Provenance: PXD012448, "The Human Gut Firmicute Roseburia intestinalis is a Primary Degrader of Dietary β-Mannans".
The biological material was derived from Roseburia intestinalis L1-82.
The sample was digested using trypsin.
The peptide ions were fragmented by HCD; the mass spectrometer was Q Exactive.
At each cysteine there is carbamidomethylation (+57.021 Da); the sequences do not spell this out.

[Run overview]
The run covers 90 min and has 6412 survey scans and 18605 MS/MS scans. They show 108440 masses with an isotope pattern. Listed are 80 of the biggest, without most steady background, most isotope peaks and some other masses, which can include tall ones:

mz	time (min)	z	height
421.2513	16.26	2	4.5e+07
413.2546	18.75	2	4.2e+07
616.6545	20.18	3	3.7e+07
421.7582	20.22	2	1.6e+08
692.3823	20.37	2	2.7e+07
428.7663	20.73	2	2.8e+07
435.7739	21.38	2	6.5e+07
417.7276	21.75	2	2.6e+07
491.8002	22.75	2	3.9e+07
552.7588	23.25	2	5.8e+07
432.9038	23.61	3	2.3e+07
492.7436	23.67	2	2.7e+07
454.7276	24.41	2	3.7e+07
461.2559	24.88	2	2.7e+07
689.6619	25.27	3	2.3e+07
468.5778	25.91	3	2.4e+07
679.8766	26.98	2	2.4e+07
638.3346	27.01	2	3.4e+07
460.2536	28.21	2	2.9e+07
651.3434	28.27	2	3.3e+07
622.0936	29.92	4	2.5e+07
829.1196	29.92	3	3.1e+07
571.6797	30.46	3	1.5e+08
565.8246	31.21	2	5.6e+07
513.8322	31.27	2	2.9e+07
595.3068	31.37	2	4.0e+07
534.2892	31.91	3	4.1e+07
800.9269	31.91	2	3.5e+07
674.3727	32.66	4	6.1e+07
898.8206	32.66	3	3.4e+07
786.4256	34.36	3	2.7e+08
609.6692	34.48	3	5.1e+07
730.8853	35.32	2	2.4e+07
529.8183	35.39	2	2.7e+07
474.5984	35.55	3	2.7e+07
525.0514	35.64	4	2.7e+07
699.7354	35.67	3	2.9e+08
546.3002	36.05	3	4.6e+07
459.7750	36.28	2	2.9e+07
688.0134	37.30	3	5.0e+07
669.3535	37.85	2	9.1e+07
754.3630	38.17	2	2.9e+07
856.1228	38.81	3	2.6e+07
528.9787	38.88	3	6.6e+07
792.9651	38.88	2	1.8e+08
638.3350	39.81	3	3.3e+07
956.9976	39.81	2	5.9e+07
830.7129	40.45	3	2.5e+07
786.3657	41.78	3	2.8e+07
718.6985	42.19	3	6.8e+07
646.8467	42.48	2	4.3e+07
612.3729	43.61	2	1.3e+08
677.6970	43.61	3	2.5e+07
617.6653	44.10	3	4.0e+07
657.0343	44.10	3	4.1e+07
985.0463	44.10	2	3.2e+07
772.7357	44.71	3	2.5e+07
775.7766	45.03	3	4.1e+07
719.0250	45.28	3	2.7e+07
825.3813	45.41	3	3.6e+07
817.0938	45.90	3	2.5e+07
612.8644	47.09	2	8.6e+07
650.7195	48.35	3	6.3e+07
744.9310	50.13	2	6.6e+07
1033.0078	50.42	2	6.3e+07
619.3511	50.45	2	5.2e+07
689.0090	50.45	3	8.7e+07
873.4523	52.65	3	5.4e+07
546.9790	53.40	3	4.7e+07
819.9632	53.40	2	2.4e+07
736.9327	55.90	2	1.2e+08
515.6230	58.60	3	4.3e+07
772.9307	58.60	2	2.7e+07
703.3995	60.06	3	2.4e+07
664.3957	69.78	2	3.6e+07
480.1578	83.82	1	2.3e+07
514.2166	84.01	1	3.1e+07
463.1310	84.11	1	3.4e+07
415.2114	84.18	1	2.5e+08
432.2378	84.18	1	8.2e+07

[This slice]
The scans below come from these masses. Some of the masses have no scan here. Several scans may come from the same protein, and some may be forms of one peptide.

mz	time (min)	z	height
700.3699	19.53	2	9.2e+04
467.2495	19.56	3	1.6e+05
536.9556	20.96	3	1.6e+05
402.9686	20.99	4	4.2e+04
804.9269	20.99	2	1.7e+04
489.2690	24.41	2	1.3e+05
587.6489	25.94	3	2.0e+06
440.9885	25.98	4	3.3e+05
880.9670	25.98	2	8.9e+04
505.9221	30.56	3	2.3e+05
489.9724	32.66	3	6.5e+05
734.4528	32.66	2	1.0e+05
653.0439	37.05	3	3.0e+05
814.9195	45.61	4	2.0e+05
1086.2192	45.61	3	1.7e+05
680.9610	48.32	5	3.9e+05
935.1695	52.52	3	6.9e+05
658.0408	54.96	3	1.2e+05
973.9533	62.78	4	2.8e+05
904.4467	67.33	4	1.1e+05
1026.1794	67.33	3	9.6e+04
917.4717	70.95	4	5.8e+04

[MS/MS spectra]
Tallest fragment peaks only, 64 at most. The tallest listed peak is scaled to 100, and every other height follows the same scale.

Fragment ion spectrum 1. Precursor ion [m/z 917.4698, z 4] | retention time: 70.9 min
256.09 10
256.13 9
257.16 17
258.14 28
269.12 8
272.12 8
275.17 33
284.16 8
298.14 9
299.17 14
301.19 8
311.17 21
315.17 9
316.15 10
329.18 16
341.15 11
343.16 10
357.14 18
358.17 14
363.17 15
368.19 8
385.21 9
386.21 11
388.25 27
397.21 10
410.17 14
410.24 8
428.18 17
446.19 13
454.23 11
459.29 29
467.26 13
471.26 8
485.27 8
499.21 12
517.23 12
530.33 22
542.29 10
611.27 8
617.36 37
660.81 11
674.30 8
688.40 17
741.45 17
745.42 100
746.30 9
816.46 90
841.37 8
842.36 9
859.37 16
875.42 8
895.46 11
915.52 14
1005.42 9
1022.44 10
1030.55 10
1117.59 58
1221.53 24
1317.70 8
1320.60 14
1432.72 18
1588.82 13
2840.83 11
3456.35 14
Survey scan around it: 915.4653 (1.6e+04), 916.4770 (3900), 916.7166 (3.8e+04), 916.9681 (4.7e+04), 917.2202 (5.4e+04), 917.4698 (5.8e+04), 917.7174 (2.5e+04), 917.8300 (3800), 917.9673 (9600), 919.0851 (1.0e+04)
Best match: GDTTAANDIYAQVVSQIGGTIGVDSISDVAGASAAIQK with an M+3 precursor [high]
Fragment assignments: 745.42 [y8] | 816.46 [y9] | 1117.59 [y12] | 617.36 [y6] | 275.17 [y2] | 459.29 [y4] | 258.14 [y2-NH3] | 388.25 [y3] | 1221.53 [b12] | 530.33 [y5] | 311.17 [SQI-H2O internal] | 357.14 [b4-H2O] | 1432.72 [y15] | 428.18 [b5-H2O] | 688.40 [y7] | 257.16 [y2-H2O] | 859.37 [b9] | 329.18 [SQI internal] | 363.17 [YAQ internal] | 299.17 [AQV internal] | 915.52 [y10] | 1320.60 [b13] | 358.17 [TAAN internal] | 1588.82 [y17] | 446.19 [b5] | 499.21 [b6-H2O] | 517.23 [b6] | 386.21 [SQIG internal] | 1030.55 [y11] | 316.15 [DSI internal] | 343.16 [NDI internal] | 256.09 [b3-H2O] | 1022.44 [b10] | 842.36 [b9-NH3] | 746.30 [b8] | 385.21 [IGVD internal] | 1005.42 [b10-NH3] | 315.17 [VSQ internal] | 298.14 [DSI-H2O internal] | 1317.70 [y14] | 272.12 [GVD internal] | 841.37 [b9-H2O]

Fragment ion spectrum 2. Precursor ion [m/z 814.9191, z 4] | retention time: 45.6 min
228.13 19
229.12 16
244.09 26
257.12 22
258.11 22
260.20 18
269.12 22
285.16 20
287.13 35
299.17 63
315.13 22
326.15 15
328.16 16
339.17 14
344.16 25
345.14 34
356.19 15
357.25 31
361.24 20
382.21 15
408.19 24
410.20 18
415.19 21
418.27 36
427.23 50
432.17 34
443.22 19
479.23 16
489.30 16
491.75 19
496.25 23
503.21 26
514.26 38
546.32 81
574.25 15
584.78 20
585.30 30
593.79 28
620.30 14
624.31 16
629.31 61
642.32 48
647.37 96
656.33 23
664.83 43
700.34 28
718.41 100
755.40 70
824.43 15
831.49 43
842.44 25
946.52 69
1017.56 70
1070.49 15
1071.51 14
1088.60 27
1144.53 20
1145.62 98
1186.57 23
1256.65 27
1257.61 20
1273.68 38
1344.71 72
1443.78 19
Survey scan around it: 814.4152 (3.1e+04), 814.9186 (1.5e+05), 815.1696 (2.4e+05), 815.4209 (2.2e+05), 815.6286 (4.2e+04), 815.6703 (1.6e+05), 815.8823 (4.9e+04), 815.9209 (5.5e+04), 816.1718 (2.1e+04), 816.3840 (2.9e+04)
Best match: VAQGASQLSTGADAAAAGSAQVAQGAADLATGAGTLK [high]
Fragment assignments: 718.41 [y8] | 1145.62 [y13] | 647.37 [y7] | 546.32 [y6] | 1344.71 [y15] | 755.40 [b8] | 1017.56 [y11] | 946.52 [y10] | 299.17 [b3] | 427.23 [b5] | 642.32 [b7] | 831.49 [y9] | 1273.68 [y14] | 514.26 [b6] | 418.27 [y4] | 287.13 [ASQ internal] | 345.14 [TGAD internal] | 1088.60 [y12] | 1256.65 [y14-NH3] | 244.09 [GAD internal] | 344.16 [QGAS internal] | 842.44 [b9] | 1186.57 [b13] | 496.25 [b6-H2O] | 315.13 [GADA internal] | 269.12 [ASQ-H2O internal] | 258.11 [ADA internal] | 257.12 [AQG internal] | 1257.61 [b14] | 285.16 [AAAA internal] | 361.24 [y3] | 228.13 [QV internal] | 1443.78 [y16] | 260.20 [y2] | 410.20 [b5-NH3] | 489.30 [y5] | 624.31 [b7-H2O] | 229.12 [DL internal] | 328.16 [AQGA internal] | 824.43 [b9-H2O] | 356.19 [b4] | 339.17 [b4-NH3]

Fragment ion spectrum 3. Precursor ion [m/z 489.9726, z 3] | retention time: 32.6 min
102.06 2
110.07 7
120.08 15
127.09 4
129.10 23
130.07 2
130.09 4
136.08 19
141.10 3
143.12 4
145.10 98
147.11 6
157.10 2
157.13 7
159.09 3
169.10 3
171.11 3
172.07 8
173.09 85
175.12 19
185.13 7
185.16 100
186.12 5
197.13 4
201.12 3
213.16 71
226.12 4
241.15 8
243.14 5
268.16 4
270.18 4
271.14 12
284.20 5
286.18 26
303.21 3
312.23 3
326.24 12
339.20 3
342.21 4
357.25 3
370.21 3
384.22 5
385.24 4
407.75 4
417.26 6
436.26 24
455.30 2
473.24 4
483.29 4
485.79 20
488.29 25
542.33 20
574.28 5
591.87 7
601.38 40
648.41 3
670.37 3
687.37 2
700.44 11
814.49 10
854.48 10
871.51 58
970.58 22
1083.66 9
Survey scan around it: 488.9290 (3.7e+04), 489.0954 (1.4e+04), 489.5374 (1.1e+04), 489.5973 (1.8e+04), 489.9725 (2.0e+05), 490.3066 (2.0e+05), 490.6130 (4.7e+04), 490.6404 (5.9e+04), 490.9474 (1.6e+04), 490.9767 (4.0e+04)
Best match: TALVLVGNVLANKR [high]
Fragment assignments: 185.16 [LV-CO internal] | 145.10 [a2] | 173.09 [b2] | 213.16 [LV internal] | 871.51 [y8] | 601.38 [y5] | 286.18 [b3] | 488.29 [y4] | 436.26 [y8++] | 129.10 [VG-CO internal] | 970.58 [y9] | 542.33 [y10++] | 485.79 [y9++] | 175.12 [y1] | 271.14 [VGN internal] | 326.24 [LVL internal] | 700.44 [y6] | 854.48 [y8-NH3] | 814.49 [y7] | 1083.66 [y10] | 172.07 [GN internal] | 157.13 [AL-CO internal] | 185.13 [AL internal] | 591.87 [y11++] | 417.26 [y3] | 284.20 [ALV internal] | 243.14 [NK internal] | 384.22 [LVGN internal] | 342.21 [y6-NH3++] | 385.24 [b4] | 270.18 [LVG internal] | 268.16 [b3-H2O] | 407.75 [y7++] | 370.21 [VGNV internal] | 648.41 [y12++] | 357.25 [a4] | 303.21 [y2] | 312.23 [VLV internal] | 157.10 [VG internal]

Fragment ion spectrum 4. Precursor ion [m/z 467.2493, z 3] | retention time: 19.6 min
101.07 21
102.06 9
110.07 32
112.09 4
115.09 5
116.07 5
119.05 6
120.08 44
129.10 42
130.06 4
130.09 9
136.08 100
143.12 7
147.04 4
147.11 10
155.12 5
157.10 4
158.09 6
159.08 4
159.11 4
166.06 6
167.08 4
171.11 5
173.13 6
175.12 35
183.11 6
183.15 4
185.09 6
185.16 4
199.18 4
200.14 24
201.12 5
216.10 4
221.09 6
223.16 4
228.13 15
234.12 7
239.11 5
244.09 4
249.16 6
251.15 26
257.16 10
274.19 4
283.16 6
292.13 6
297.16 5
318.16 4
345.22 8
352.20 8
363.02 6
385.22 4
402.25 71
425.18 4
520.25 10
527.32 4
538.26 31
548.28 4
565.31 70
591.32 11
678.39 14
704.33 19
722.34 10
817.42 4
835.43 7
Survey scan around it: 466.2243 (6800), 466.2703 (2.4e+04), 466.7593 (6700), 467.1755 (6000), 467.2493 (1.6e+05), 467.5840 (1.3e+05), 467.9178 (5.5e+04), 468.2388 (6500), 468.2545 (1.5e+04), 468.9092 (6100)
Best match: LHTGEPSLYGAVR [high]
Fragment assignments: 136.08 [immonium Y] | 402.25 [y4] | 565.31 [y5] | 175.12 [y1] | 110.07 [immonium H] | 538.26 [b5] | 251.15 [b2] | 704.33 [b7-H2O] | 228.13 [GAV internal] | 678.39 [y6] | 520.25 [b5-H2O] | 257.16 [y2-NH3] | 722.34 [b7] | 102.06 [immonium E] | 345.22 [y3] | 352.20 [b3] | 143.12 [AV-CO internal] | 835.43 [b8] | 292.13 [YGA internal] | 158.09 [y1-NH3] | 173.13 [SL-CO internal] | 283.16 [y5++] | 221.09 [YG internal] | 183.11 [SL-H2O internal] | 185.09 [PS internal] | 239.11 [HT internal] | 201.12 [SL internal] | 171.11 [AV internal] | 157.10 [PS-CO internal] | 223.16 [a2] | 318.16 [b6++] | 167.08 [PS-H2O internal] | 425.18 [HTGE internal] | 385.22 [y4-NH3] | 159.08 [TG internal] | 274.19 [y2] | 548.28 [y5-NH3] | 817.42 [b8-H2O] | 112.09 [immonium R-NH3]

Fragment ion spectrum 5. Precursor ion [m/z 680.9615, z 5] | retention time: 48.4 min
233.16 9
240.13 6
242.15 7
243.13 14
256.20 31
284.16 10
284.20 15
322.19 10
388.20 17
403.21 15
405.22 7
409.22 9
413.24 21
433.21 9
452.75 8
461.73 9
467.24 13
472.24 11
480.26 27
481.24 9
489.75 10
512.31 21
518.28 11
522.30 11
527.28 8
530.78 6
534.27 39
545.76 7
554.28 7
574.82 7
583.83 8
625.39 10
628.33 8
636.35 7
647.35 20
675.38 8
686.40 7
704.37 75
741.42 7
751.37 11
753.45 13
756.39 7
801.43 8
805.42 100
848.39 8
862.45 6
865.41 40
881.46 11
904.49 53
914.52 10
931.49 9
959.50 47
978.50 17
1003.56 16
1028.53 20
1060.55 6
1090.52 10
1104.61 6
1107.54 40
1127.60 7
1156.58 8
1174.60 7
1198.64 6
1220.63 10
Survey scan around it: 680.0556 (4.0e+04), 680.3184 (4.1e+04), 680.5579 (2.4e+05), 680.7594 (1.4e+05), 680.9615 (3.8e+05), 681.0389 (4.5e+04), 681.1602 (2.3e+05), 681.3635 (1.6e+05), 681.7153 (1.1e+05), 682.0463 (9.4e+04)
Best match: unknown

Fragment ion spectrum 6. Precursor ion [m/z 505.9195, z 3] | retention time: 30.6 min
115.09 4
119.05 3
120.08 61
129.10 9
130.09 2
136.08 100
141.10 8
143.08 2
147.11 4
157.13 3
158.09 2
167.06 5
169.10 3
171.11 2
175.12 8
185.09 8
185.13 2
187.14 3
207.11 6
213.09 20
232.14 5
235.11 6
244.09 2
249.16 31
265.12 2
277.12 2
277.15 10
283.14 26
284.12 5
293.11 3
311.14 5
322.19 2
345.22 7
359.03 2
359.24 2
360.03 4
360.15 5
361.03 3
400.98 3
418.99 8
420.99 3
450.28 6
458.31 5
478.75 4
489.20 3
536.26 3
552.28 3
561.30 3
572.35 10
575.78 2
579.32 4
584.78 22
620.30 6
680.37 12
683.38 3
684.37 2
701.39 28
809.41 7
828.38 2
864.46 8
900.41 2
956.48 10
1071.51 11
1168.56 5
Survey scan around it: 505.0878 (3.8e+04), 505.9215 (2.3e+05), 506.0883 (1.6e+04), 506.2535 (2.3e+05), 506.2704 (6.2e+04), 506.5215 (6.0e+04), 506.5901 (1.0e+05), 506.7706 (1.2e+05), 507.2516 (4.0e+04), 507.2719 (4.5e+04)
Best match: LYAPDFETEFRK [high]
Fragment assignments: 136.08 [immonium Y] | 120.08 [immonium F] | 249.16 [a2] | 584.78 [y9++] | 213.09 [PD internal] | 680.37 [y5] | 1071.51 [y8] | 277.15 [b2] | 956.48 [y7] | 129.10 [y1-H2O] | 141.10 [AP-CO internal] | 185.09 [PD-CO internal] | 809.41 [y6] | 450.28 [y3] | 207.11 [YA-CO internal] | 620.30 [y10++] | 235.11 [YA internal] | 284.12 [APD internal] | 1168.56 [y9] | 360.15 [PDF internal] | 579.32 [y4] | 147.11 [y1] | 478.75 [y7++] | 169.10 [AP internal] | 536.26 [y8++] | 489.20 [PDFE internal] | 575.78 [y9-H2O++] | 130.09 [y1-NH3] | 277.12 [FE internal]

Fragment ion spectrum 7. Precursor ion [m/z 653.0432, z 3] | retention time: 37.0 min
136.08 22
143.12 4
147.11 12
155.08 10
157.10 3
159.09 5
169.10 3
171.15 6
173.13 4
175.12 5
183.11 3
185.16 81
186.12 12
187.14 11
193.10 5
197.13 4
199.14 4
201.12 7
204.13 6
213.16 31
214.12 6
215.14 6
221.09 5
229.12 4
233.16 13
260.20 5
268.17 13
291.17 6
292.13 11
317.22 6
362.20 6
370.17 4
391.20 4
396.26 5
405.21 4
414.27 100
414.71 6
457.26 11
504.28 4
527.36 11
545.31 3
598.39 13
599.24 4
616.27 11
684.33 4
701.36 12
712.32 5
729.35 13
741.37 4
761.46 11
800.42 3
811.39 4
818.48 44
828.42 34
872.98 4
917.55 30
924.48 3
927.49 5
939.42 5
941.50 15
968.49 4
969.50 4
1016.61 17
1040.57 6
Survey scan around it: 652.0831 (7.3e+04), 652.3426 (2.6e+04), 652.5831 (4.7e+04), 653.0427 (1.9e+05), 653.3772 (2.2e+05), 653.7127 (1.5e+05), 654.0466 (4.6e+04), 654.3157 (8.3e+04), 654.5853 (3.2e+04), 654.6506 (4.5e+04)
Best match: VISDGKNNIVVGYALPGLK [high]
Fragment assignments: 414.27 [y4] | 185.16 [a2] | 818.48 [y8] | 828.42 [b8] | 213.16 [b2] | 917.55 [y9] | 136.08 [immonium Y] | 1016.61 [y10] | 941.50 [b9] | 598.39 [y6] | 268.17 [LPG internal] | 147.11 [y1] | 186.12 [GK internal] | 527.36 [y5] | 761.46 [y7] | 292.13 [GYA internal] | 155.08 [PG internal] | 201.12 [IS internal] | 414.71 [b8++] | 171.15 [VV-CO internal] | 1040.57 [b10] | 317.22 [y3] | 193.10 [GY-CO internal] | 221.09 [GY internal] | 260.20 [y2] | 396.26 [y4-H2O] | 199.14 [VV internal] | 811.39 [b8-NH3] | 391.20 [VGYA internal] | 173.13 [IS-CO internal] | 405.21 [GYAL internal] | 872.98 [y17++] | 183.11 [IS-H2O internal] | 924.48 [b9-NH3] | 800.42 [a8] | 157.10 [VG internal]

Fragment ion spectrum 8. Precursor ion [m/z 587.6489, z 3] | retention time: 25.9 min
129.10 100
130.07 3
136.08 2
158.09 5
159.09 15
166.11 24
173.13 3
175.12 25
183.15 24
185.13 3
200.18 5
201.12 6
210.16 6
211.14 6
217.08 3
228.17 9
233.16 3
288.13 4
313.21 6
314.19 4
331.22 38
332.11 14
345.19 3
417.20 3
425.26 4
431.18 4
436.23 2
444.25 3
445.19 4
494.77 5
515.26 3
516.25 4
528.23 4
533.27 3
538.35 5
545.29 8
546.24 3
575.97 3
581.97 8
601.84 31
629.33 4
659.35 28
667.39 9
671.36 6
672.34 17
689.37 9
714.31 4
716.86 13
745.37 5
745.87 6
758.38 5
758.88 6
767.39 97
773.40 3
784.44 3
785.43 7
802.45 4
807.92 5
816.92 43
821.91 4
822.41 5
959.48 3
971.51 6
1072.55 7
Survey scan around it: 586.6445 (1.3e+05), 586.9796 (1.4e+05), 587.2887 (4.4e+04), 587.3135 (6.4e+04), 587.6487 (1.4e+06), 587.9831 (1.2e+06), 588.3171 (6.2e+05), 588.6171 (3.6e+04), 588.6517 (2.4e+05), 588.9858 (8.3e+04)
Best match: KVTDDITWIGVSDRR [high]
Fragment assignments: 767.39 [y13++] | 816.92 [y14++] | 331.22 [y2] | 601.84 [y10++] | 659.35 [y11++] | 175.12 [y1] | 166.11 [y2++] | 672.34 [y6-NH3] | 159.09 [immonium W] | 332.11 [TDD internal] | 716.86 [y12++] | 689.37 [y6] | 228.17 [b2] | 581.97 [prec-NH3+++] | 545.29 [y9++] | 785.43 [y7-NH3] | 210.16 [b2-H2O] | 758.88 [y13-H2O++ isotope] | 671.36 [y6-H2O] | 211.14 [b2-NH3] | 313.21 [y2-H2O] | 971.51 [y8-NH3] | 201.12 [VT internal] | 200.18 [a2] | 494.77 [y8++] | 758.38 [y13-H2O++] | 158.09 [y1-NH3] | 807.92 [y14-H2O++] | 314.19 [y2-NH3] | 431.18 [VTDD internal] | 445.19 [TDDI internal] | 802.45 [y7] | 516.25 [y4-NH3] | 288.13 [TW internal] | 345.19 [y6++] | 217.08 [TD internal] | 533.27 [y4] | 773.40 [b7] | 959.48 [b8] | 784.44 [y7-H2O] | 444.25 [b4] | 173.13 [VT-CO internal]

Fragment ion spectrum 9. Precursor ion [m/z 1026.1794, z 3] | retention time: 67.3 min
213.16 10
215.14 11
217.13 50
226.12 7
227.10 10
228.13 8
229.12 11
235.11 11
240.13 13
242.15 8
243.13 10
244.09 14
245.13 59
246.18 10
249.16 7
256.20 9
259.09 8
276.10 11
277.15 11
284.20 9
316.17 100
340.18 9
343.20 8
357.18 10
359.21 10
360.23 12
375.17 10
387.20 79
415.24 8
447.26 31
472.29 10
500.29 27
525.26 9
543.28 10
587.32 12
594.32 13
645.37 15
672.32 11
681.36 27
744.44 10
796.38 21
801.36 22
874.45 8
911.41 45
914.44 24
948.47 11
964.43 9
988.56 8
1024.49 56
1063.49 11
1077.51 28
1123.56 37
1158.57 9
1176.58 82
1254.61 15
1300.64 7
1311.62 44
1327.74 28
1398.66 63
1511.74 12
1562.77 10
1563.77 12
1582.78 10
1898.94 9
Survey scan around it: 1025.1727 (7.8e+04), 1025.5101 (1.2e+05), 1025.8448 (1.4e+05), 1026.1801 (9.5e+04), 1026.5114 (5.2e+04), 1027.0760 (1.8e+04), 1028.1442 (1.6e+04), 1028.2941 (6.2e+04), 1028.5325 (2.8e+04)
Best match: IDGKEEEIYVPFAAISGMVLDDSFSNVK with an M+3 precursor [high]
Fragment assignments: 316.17 [PFA internal] | 1176.58 [b10] | 387.20 [PFAA internal] | 1398.66 [y13] | 245.13 [PF internal] | 1024.49 [y9] | 217.13 [PF-CO internal] | 911.41 [y8] | 1311.62 [y12] | 1123.56 [y10] | 447.26 [y4] | 1077.51 [b9] | 500.29 [PFAAI internal] | 681.36 [y6] | 914.44 [b8] | 801.36 [b7] | 796.38 [y7] | 1254.61 [y11] | 594.32 [y5] | 1511.74 [y14] | 587.32 [PFAAIS internal] | 360.23 [y3] | 1563.77 [b14 isotope] | 215.14 [EI-CO internal] | 229.12 [b2] | 235.11 [SF internal] | 276.10 [SGM internal] | 672.32 [b6] | 277.15 [IY internal] | 243.13 [EI internal] | 246.18 [y2] | 375.17 [SGMV internal] | 1562.77 [b14] | 1582.78 [y15] | 543.28 [b5] | 213.16 [VL internal] | 1158.57 [b10-H2O] | 525.26 [b5-H2O] | 343.20 [y3-NH3] | 259.09 [EE internal] | 415.24 [VPFA internal] | 249.16 [IY-CO internal]

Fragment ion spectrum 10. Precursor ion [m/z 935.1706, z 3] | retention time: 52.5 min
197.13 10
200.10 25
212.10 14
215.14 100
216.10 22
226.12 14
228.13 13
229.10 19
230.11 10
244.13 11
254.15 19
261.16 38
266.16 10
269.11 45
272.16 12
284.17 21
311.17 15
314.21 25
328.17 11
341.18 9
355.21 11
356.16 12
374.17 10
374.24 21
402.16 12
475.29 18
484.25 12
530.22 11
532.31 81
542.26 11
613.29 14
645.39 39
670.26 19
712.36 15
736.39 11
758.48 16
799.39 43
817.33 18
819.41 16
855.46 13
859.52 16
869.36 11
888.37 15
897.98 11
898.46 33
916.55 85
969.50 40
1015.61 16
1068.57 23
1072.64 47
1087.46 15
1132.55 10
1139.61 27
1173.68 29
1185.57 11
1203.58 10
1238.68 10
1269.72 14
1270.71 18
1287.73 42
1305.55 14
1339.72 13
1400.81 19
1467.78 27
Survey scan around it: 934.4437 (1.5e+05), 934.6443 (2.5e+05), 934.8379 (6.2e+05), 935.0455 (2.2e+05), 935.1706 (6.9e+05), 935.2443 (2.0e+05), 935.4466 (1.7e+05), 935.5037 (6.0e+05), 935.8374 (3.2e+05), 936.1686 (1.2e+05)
Best match: TLVSGTQSVSDGAAQLNTGVGTLIGTLNK with an M+1 precursor [high]
Fragment assignments: 215.14 [b2] | 916.55 [y9] | 532.31 [y5] | 1072.64 [y11] | 1287.73 [y13] | 645.39 [y6] | 261.16 [y2] | 1173.68 [y12] | 314.21 [b3] | 200.10 [AQ internal] | 216.10 [QS internal] | 374.24 [y3] | 1400.81 [y14] | 254.15 [GTL-H2O internal] | 1270.71 [y13-NH3] | 475.29 [y4] | 758.48 [y7] | 1015.61 [y10] | 859.52 [y8] | 1269.72 [y13-H2O] | 212.10 [TQ-H2O internal] | 855.46 [b9-H2O] | 228.13 [LN internal] | 272.16 [GTL internal] | 244.13 [y2-NH3] | 1185.57 [b13-H2O] | 1203.58 [b13] | 197.13 [b2-H2O] | 1132.55 [b12] | 374.17 [SGTQ internal] | 230.11 [TQ internal]

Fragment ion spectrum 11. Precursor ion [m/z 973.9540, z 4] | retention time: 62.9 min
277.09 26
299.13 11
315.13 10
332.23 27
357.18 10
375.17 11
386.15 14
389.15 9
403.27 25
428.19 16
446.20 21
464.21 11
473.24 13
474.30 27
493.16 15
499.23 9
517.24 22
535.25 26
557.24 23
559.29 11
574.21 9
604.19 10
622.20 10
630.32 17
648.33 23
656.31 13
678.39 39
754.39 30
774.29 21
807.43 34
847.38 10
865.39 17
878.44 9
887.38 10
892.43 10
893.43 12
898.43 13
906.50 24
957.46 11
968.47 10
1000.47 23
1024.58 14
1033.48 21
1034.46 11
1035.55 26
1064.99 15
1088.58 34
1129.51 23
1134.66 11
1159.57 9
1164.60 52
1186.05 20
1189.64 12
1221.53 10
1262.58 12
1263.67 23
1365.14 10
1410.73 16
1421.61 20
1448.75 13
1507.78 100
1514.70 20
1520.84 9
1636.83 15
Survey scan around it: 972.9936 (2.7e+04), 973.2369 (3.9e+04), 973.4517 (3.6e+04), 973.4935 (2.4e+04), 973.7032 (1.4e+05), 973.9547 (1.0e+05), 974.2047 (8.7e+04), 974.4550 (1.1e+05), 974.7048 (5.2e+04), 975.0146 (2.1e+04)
Best match: no confident match

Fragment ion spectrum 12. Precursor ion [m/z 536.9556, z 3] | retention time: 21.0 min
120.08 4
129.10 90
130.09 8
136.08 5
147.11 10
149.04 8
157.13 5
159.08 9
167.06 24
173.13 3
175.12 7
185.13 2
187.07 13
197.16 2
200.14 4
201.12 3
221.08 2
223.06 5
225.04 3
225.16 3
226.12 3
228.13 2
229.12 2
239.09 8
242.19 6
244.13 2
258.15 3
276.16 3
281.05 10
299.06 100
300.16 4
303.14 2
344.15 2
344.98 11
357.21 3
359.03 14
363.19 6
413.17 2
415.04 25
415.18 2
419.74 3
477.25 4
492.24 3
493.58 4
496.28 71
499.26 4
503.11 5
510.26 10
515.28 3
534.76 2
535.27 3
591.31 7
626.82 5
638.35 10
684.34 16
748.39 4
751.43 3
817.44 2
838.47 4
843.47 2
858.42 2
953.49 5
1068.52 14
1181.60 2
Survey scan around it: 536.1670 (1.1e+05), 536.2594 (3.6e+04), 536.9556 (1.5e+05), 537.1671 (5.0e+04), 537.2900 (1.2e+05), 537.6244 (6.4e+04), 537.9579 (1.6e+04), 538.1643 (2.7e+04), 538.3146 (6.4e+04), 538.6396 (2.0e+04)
Best match: LKDALDDSIKFSEK [high]
Fragment assignments: 129.10 [y1-H2O] | 684.34 [y12++] | 1068.52 [y9] | 510.26 [y4] | 638.35 [y5] | 147.11 [y1] | 130.09 [y1-NH3] | 591.31 [y10++] | 363.19 [y3] | 242.19 [b2] | 626.82 [y11++] | 953.49 [y8] | 120.08 [immonium F] | 748.39 [y13++] | 838.47 [y7] | 499.26 [y13+++] | 300.16 [DAL internal] | 477.25 [y8++] | 751.43 [y6] | 258.15 [y2-H2O] | 357.21 [b3] | 492.24 [y4-H2O] | 276.16 [y2] | 225.16 [b2-NH3] | 535.27 [y9++ isotope] | 419.74 [y7++] | 534.76 [y9++] | 858.42 [b8] | 1181.60 [y10] | 415.18 [DALD internal] | 344.15 [LDD internal]

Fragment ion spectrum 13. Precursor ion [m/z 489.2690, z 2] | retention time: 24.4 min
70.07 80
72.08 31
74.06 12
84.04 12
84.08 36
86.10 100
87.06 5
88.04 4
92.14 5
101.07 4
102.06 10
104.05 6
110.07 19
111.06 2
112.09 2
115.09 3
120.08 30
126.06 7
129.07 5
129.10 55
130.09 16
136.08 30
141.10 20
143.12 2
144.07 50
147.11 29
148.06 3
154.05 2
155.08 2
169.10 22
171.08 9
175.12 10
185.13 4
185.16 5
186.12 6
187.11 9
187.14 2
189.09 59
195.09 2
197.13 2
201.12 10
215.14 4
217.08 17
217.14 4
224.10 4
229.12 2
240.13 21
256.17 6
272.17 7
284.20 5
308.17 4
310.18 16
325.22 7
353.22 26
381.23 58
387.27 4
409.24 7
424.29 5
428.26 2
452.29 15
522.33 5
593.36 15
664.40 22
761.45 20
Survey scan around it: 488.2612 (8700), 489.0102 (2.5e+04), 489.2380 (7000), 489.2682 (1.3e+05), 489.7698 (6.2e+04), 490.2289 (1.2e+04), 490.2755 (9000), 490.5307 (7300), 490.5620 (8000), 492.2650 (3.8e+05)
Best match: DTPAALVYK [high]
Fragment assignments: 86.10 [immonium L/I] | 70.07 [immonium P] | 189.09 [a2] | 381.23 [y7++] | 129.10 [y1-H2O] | 84.08 [immonium K-NH3] | 72.08 [immonium V] | 136.08 [immonium Y] | 147.11 [y1] | 353.22 [PAAL internal] | 169.10 [PA internal] | 664.40 [y6] | 240.13 [PAA internal] | 141.10 [PA-CO internal] | 761.45 [y7] | 217.08 [b2] | 130.09 [y1-NH3] | 310.18 [y2] | 593.36 [y5] | 452.29 [PAALV internal] | 74.06 [immonium T] | 409.24 [y3] | 256.17 [AAL internal] | 284.20 [ALV internal] | 522.33 [y4] | 88.04 [a1] | 185.13 [AL internal]

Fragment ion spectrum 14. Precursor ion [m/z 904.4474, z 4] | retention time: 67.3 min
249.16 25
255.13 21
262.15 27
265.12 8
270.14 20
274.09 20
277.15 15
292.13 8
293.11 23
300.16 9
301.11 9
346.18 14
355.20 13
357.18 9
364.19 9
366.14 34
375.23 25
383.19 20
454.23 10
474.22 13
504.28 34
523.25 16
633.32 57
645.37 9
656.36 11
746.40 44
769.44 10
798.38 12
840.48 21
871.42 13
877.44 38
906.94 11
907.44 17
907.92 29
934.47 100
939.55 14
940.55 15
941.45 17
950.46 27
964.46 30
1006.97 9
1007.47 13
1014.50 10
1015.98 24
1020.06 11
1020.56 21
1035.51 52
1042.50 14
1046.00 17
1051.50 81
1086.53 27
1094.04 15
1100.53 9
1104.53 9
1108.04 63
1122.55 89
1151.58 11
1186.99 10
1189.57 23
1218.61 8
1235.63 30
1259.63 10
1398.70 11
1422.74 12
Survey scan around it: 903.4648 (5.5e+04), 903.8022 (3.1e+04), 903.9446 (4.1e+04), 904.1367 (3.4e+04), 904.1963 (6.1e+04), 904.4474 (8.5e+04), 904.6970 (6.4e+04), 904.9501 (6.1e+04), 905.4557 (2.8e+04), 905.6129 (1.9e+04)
Best match: TSVPEKESIESFAAHQASMAIYLSTGMLEELSR with an M+2 precursor [high]
Fragment assignments: 934.47 [y8] | 1122.55 [y10] | 1051.50 [b20++] | 1108.04 [b21++] | 633.32 [y5] | 1035.51 [y9] | 746.40 [y6] | 877.44 [y7] | 504.28 [y4] | 1235.63 [y11] | 950.46 [b18++] | 262.15 [y2] | 375.23 [y3] | 249.16 [IY-CO internal] | 1015.98 [b19++] | 1189.57 [b22++] | 270.14 [b3-H2O] | 941.45 [b18-H2O++] | 907.44 [b17++ isotope] | 277.15 [IY internal] | 1042.50 [b20-H2O++] | 346.18 [YLS-H2O internal] | 871.42 [b16++] | 355.20 [PEK internal] | 1007.47 [b19-NH3++] | 474.22 [EKES internal] | 906.94 [b17++] | 1398.70 [y12] | 1006.97 [b19-H2O++] | 364.19 [YLS internal] | 1104.53 [y20++] | 1218.61 [y11-NH3]

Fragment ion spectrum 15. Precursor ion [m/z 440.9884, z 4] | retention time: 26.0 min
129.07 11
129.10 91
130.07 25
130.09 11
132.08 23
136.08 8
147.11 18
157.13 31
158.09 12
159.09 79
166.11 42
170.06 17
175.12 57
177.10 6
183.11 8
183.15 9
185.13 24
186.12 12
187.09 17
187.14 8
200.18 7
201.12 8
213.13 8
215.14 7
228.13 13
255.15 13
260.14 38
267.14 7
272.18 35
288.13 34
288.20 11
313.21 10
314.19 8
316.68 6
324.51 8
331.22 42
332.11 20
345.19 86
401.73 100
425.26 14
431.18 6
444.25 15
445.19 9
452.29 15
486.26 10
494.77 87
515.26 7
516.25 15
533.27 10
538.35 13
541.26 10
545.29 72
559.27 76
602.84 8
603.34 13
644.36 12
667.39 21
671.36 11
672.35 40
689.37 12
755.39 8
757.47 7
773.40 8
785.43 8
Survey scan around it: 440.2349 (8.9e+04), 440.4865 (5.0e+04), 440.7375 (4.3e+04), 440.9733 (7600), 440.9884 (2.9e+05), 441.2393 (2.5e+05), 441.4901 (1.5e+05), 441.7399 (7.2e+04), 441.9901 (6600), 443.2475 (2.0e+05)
The same neutral mass as scan 8, at another charge and at about the same time. Recurring here: scan 8's b7, y1, y2, y2++, y6, y6++, y8++ and y9++.
Best match: KVTDDITWIGVSDRR [high]
Fragment assignments: 401.73 [y7++] | 494.77 [y8++] | 345.19 [y6++] | 159.09 [immonium W] | 559.27 [b5] | 545.29 [y9++] | 175.12 [y1] | 331.22 [y2] | 166.11 [y2++] | 672.35 [b6] | 260.14 [TW-CO internal] | 288.13 [TW internal] | 332.11 [TDD internal] | 516.25 [y4-NH3] | 444.25 [b4] | 689.37 [y6] | 158.09 [y1-NH3] | 644.36 [a6] | 671.36 [y6-H2O] | 313.21 [y2-H2O] | 541.26 [b5-H2O] | 486.26 [y8-NH3++] | 445.19 [TDDI internal] | 755.39 [b7-H2O] | 187.14 [IT-CO internal] | 201.12 [VT internal] | 314.19 [y2-NH3] | 183.11 [VT-H2O internal] | 785.43 [y7-NH3] | 773.40 [b7] | 200.18 [a2] | 215.14 [IT internal] | 267.14 [y4++] | 316.68 [y5++] | 431.18 [VTDD internal]

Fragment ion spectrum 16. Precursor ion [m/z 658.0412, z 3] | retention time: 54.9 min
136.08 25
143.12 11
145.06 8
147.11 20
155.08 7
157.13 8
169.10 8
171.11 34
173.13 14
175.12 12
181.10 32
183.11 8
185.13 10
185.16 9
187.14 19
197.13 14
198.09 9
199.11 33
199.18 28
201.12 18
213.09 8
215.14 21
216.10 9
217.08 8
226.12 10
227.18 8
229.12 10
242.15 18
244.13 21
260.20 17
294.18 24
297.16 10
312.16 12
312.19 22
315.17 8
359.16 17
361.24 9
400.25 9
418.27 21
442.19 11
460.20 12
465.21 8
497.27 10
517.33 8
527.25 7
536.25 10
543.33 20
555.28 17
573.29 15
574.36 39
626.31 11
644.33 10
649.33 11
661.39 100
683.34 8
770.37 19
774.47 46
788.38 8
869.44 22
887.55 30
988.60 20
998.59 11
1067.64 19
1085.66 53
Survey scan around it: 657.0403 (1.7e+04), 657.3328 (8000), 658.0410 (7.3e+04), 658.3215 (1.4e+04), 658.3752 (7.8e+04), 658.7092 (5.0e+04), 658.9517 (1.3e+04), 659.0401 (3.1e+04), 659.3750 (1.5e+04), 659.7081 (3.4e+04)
Best match: SGVDTLAGSVPTLISGVGTLK [high]
Fragment assignments: 661.39 [y7] | 1085.66 [y11] | 774.47 [y8] | 574.36 [y6] | 199.11 [PT internal] | 181.10 [PT-H2O internal] | 887.55 [y9] | 199.18 [LI-CO internal] | 294.18 [PTL-H2O internal] | 312.19 [PTL internal] | 869.44 [b10-H2O] | 418.27 [y4] | 215.14 [TL internal] | 244.13 [b3] | 147.11 [y1] | 988.60 [y10] | 543.33 [y11++] | 187.14 [TL-CO internal] | 1067.64 [y11-H2O] | 770.37 [b9-H2O] | 201.12 [y4-NH3++] | 555.28 [b6-H2O] | 260.20 [y2] | 359.16 [b4] | 573.29 [b6] | 197.13 [VP internal] | 460.20 [b5] | 442.19 [b5-H2O] | 626.31 [b7-H2O] | 185.13 [LA internal] | 644.33 [b7] | 226.12 [b3-H2O] | 400.25 [y4-H2O] | 198.09 [AGS-H2O internal] | 361.24 [y3] | 216.10 [AGS internal] | 227.18 [LI internal] | 217.08 [DT internal] | 517.33 [y5] | 788.38 [b9] | 157.13 [LA-CO internal] | 145.06 [b2] | 683.34 [b8-H2O] | 315.17 [AGSV internal]
Probably mixed in: VAALIYGPETVVILAGM[Oxidation]NK (3+), giving 171.11 [b2] | 242.15 [b3] | 465.21 [y4] | 536.25 [y5] | 649.33 [y6]

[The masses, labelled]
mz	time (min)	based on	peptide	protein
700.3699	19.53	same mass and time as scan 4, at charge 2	LHTGEPSLYGAVR	cobM
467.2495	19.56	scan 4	LHTGEPSLYGAVR	cobM
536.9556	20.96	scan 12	LKDALDDSIKFSEK	Chromosome partition protein Smc (C7G8J1)
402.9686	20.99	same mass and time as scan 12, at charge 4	LKDALDDSIKFSEK	Chromosome partition protein Smc (C7G8J1)
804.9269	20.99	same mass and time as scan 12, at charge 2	LKDALDDSIKFSEK	Chromosome partition protein Smc (C7G8J1)
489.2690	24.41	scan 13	DTPAALVYK	cobM
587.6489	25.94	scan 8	KVTDDITWIGVSDRR	Metallo-beta-lactamase domain protein (C7G9M7)
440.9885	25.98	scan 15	KVTDDITWIGVSDRR	Metallo-beta-lactamase domain protein (C7G9M7)
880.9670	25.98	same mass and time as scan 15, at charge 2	KVTDDITWIGVSDRR	Metallo-beta-lactamase domain protein (C7G9M7)
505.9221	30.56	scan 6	LYAPDFETEFRK	cobM
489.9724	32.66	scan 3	TALVLVGNVLANKR	cobM
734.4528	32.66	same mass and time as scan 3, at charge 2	TALVLVGNVLANKR	cobM
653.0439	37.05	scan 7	VISDGKNNIVVGYALPGLK	Chromosome partition protein Smc (C7G8J1)
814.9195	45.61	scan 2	VAQGASQLSTGADAAAAGSAQVAQGAADLATGAGTLK	Chromosome partition protein Smc (C7G8J1)
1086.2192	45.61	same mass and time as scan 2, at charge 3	VAQGASQLSTGADAAAAGSAQVAQGAADLATGAGTLK	Chromosome partition protein Smc (C7G8J1)
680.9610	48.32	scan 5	unlabelled	-
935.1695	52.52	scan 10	TLVSGTQSVSDGAAQLNTGVGTLIGTLNK with an M+1 precursor	Chromosome partition protein Smc (C7G8J1)
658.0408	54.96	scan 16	SGVDTLAGSVPTLISGVGTLK	Chromosome partition protein Smc (C7G8J1)
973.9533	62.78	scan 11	unlabelled	-
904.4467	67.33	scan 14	TSVPEKESIESFAAHQASMAIYLSTGMLEELSR with an M+2 precursor	cobM
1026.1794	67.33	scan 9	IDGKEEEIYVPFAAISGMVLDDSFSNVK with an M+3 precursor	Chromosome partition protein Smc (C7G8J1)
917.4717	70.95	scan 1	GDTTAANDIYAQVVSQIGGTIGVDSISDVAGASAAIQK with an M+3 precursor	Chromosome partition protein Smc (C7G8J1)

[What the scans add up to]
- Scans 1, 2, 7, 9, 10, 12 and 16: 7 peptides of Chromosome partition protein Smc (smc_6, C7G8J1). These scans cover residues 74-87, 210-237, 243-261, 382-402, 498-526, 570-607 and 662-698 of its 897 residues.
- Scans 3, 4, 6, 13 and 14: 5 peptides of Precorrin-4 C(11)-methyltransferase (cobM, C7GA35). These scans cover residues 78-90, 141-173, 183-191, 219-232 and 238-249 of its 252 residues.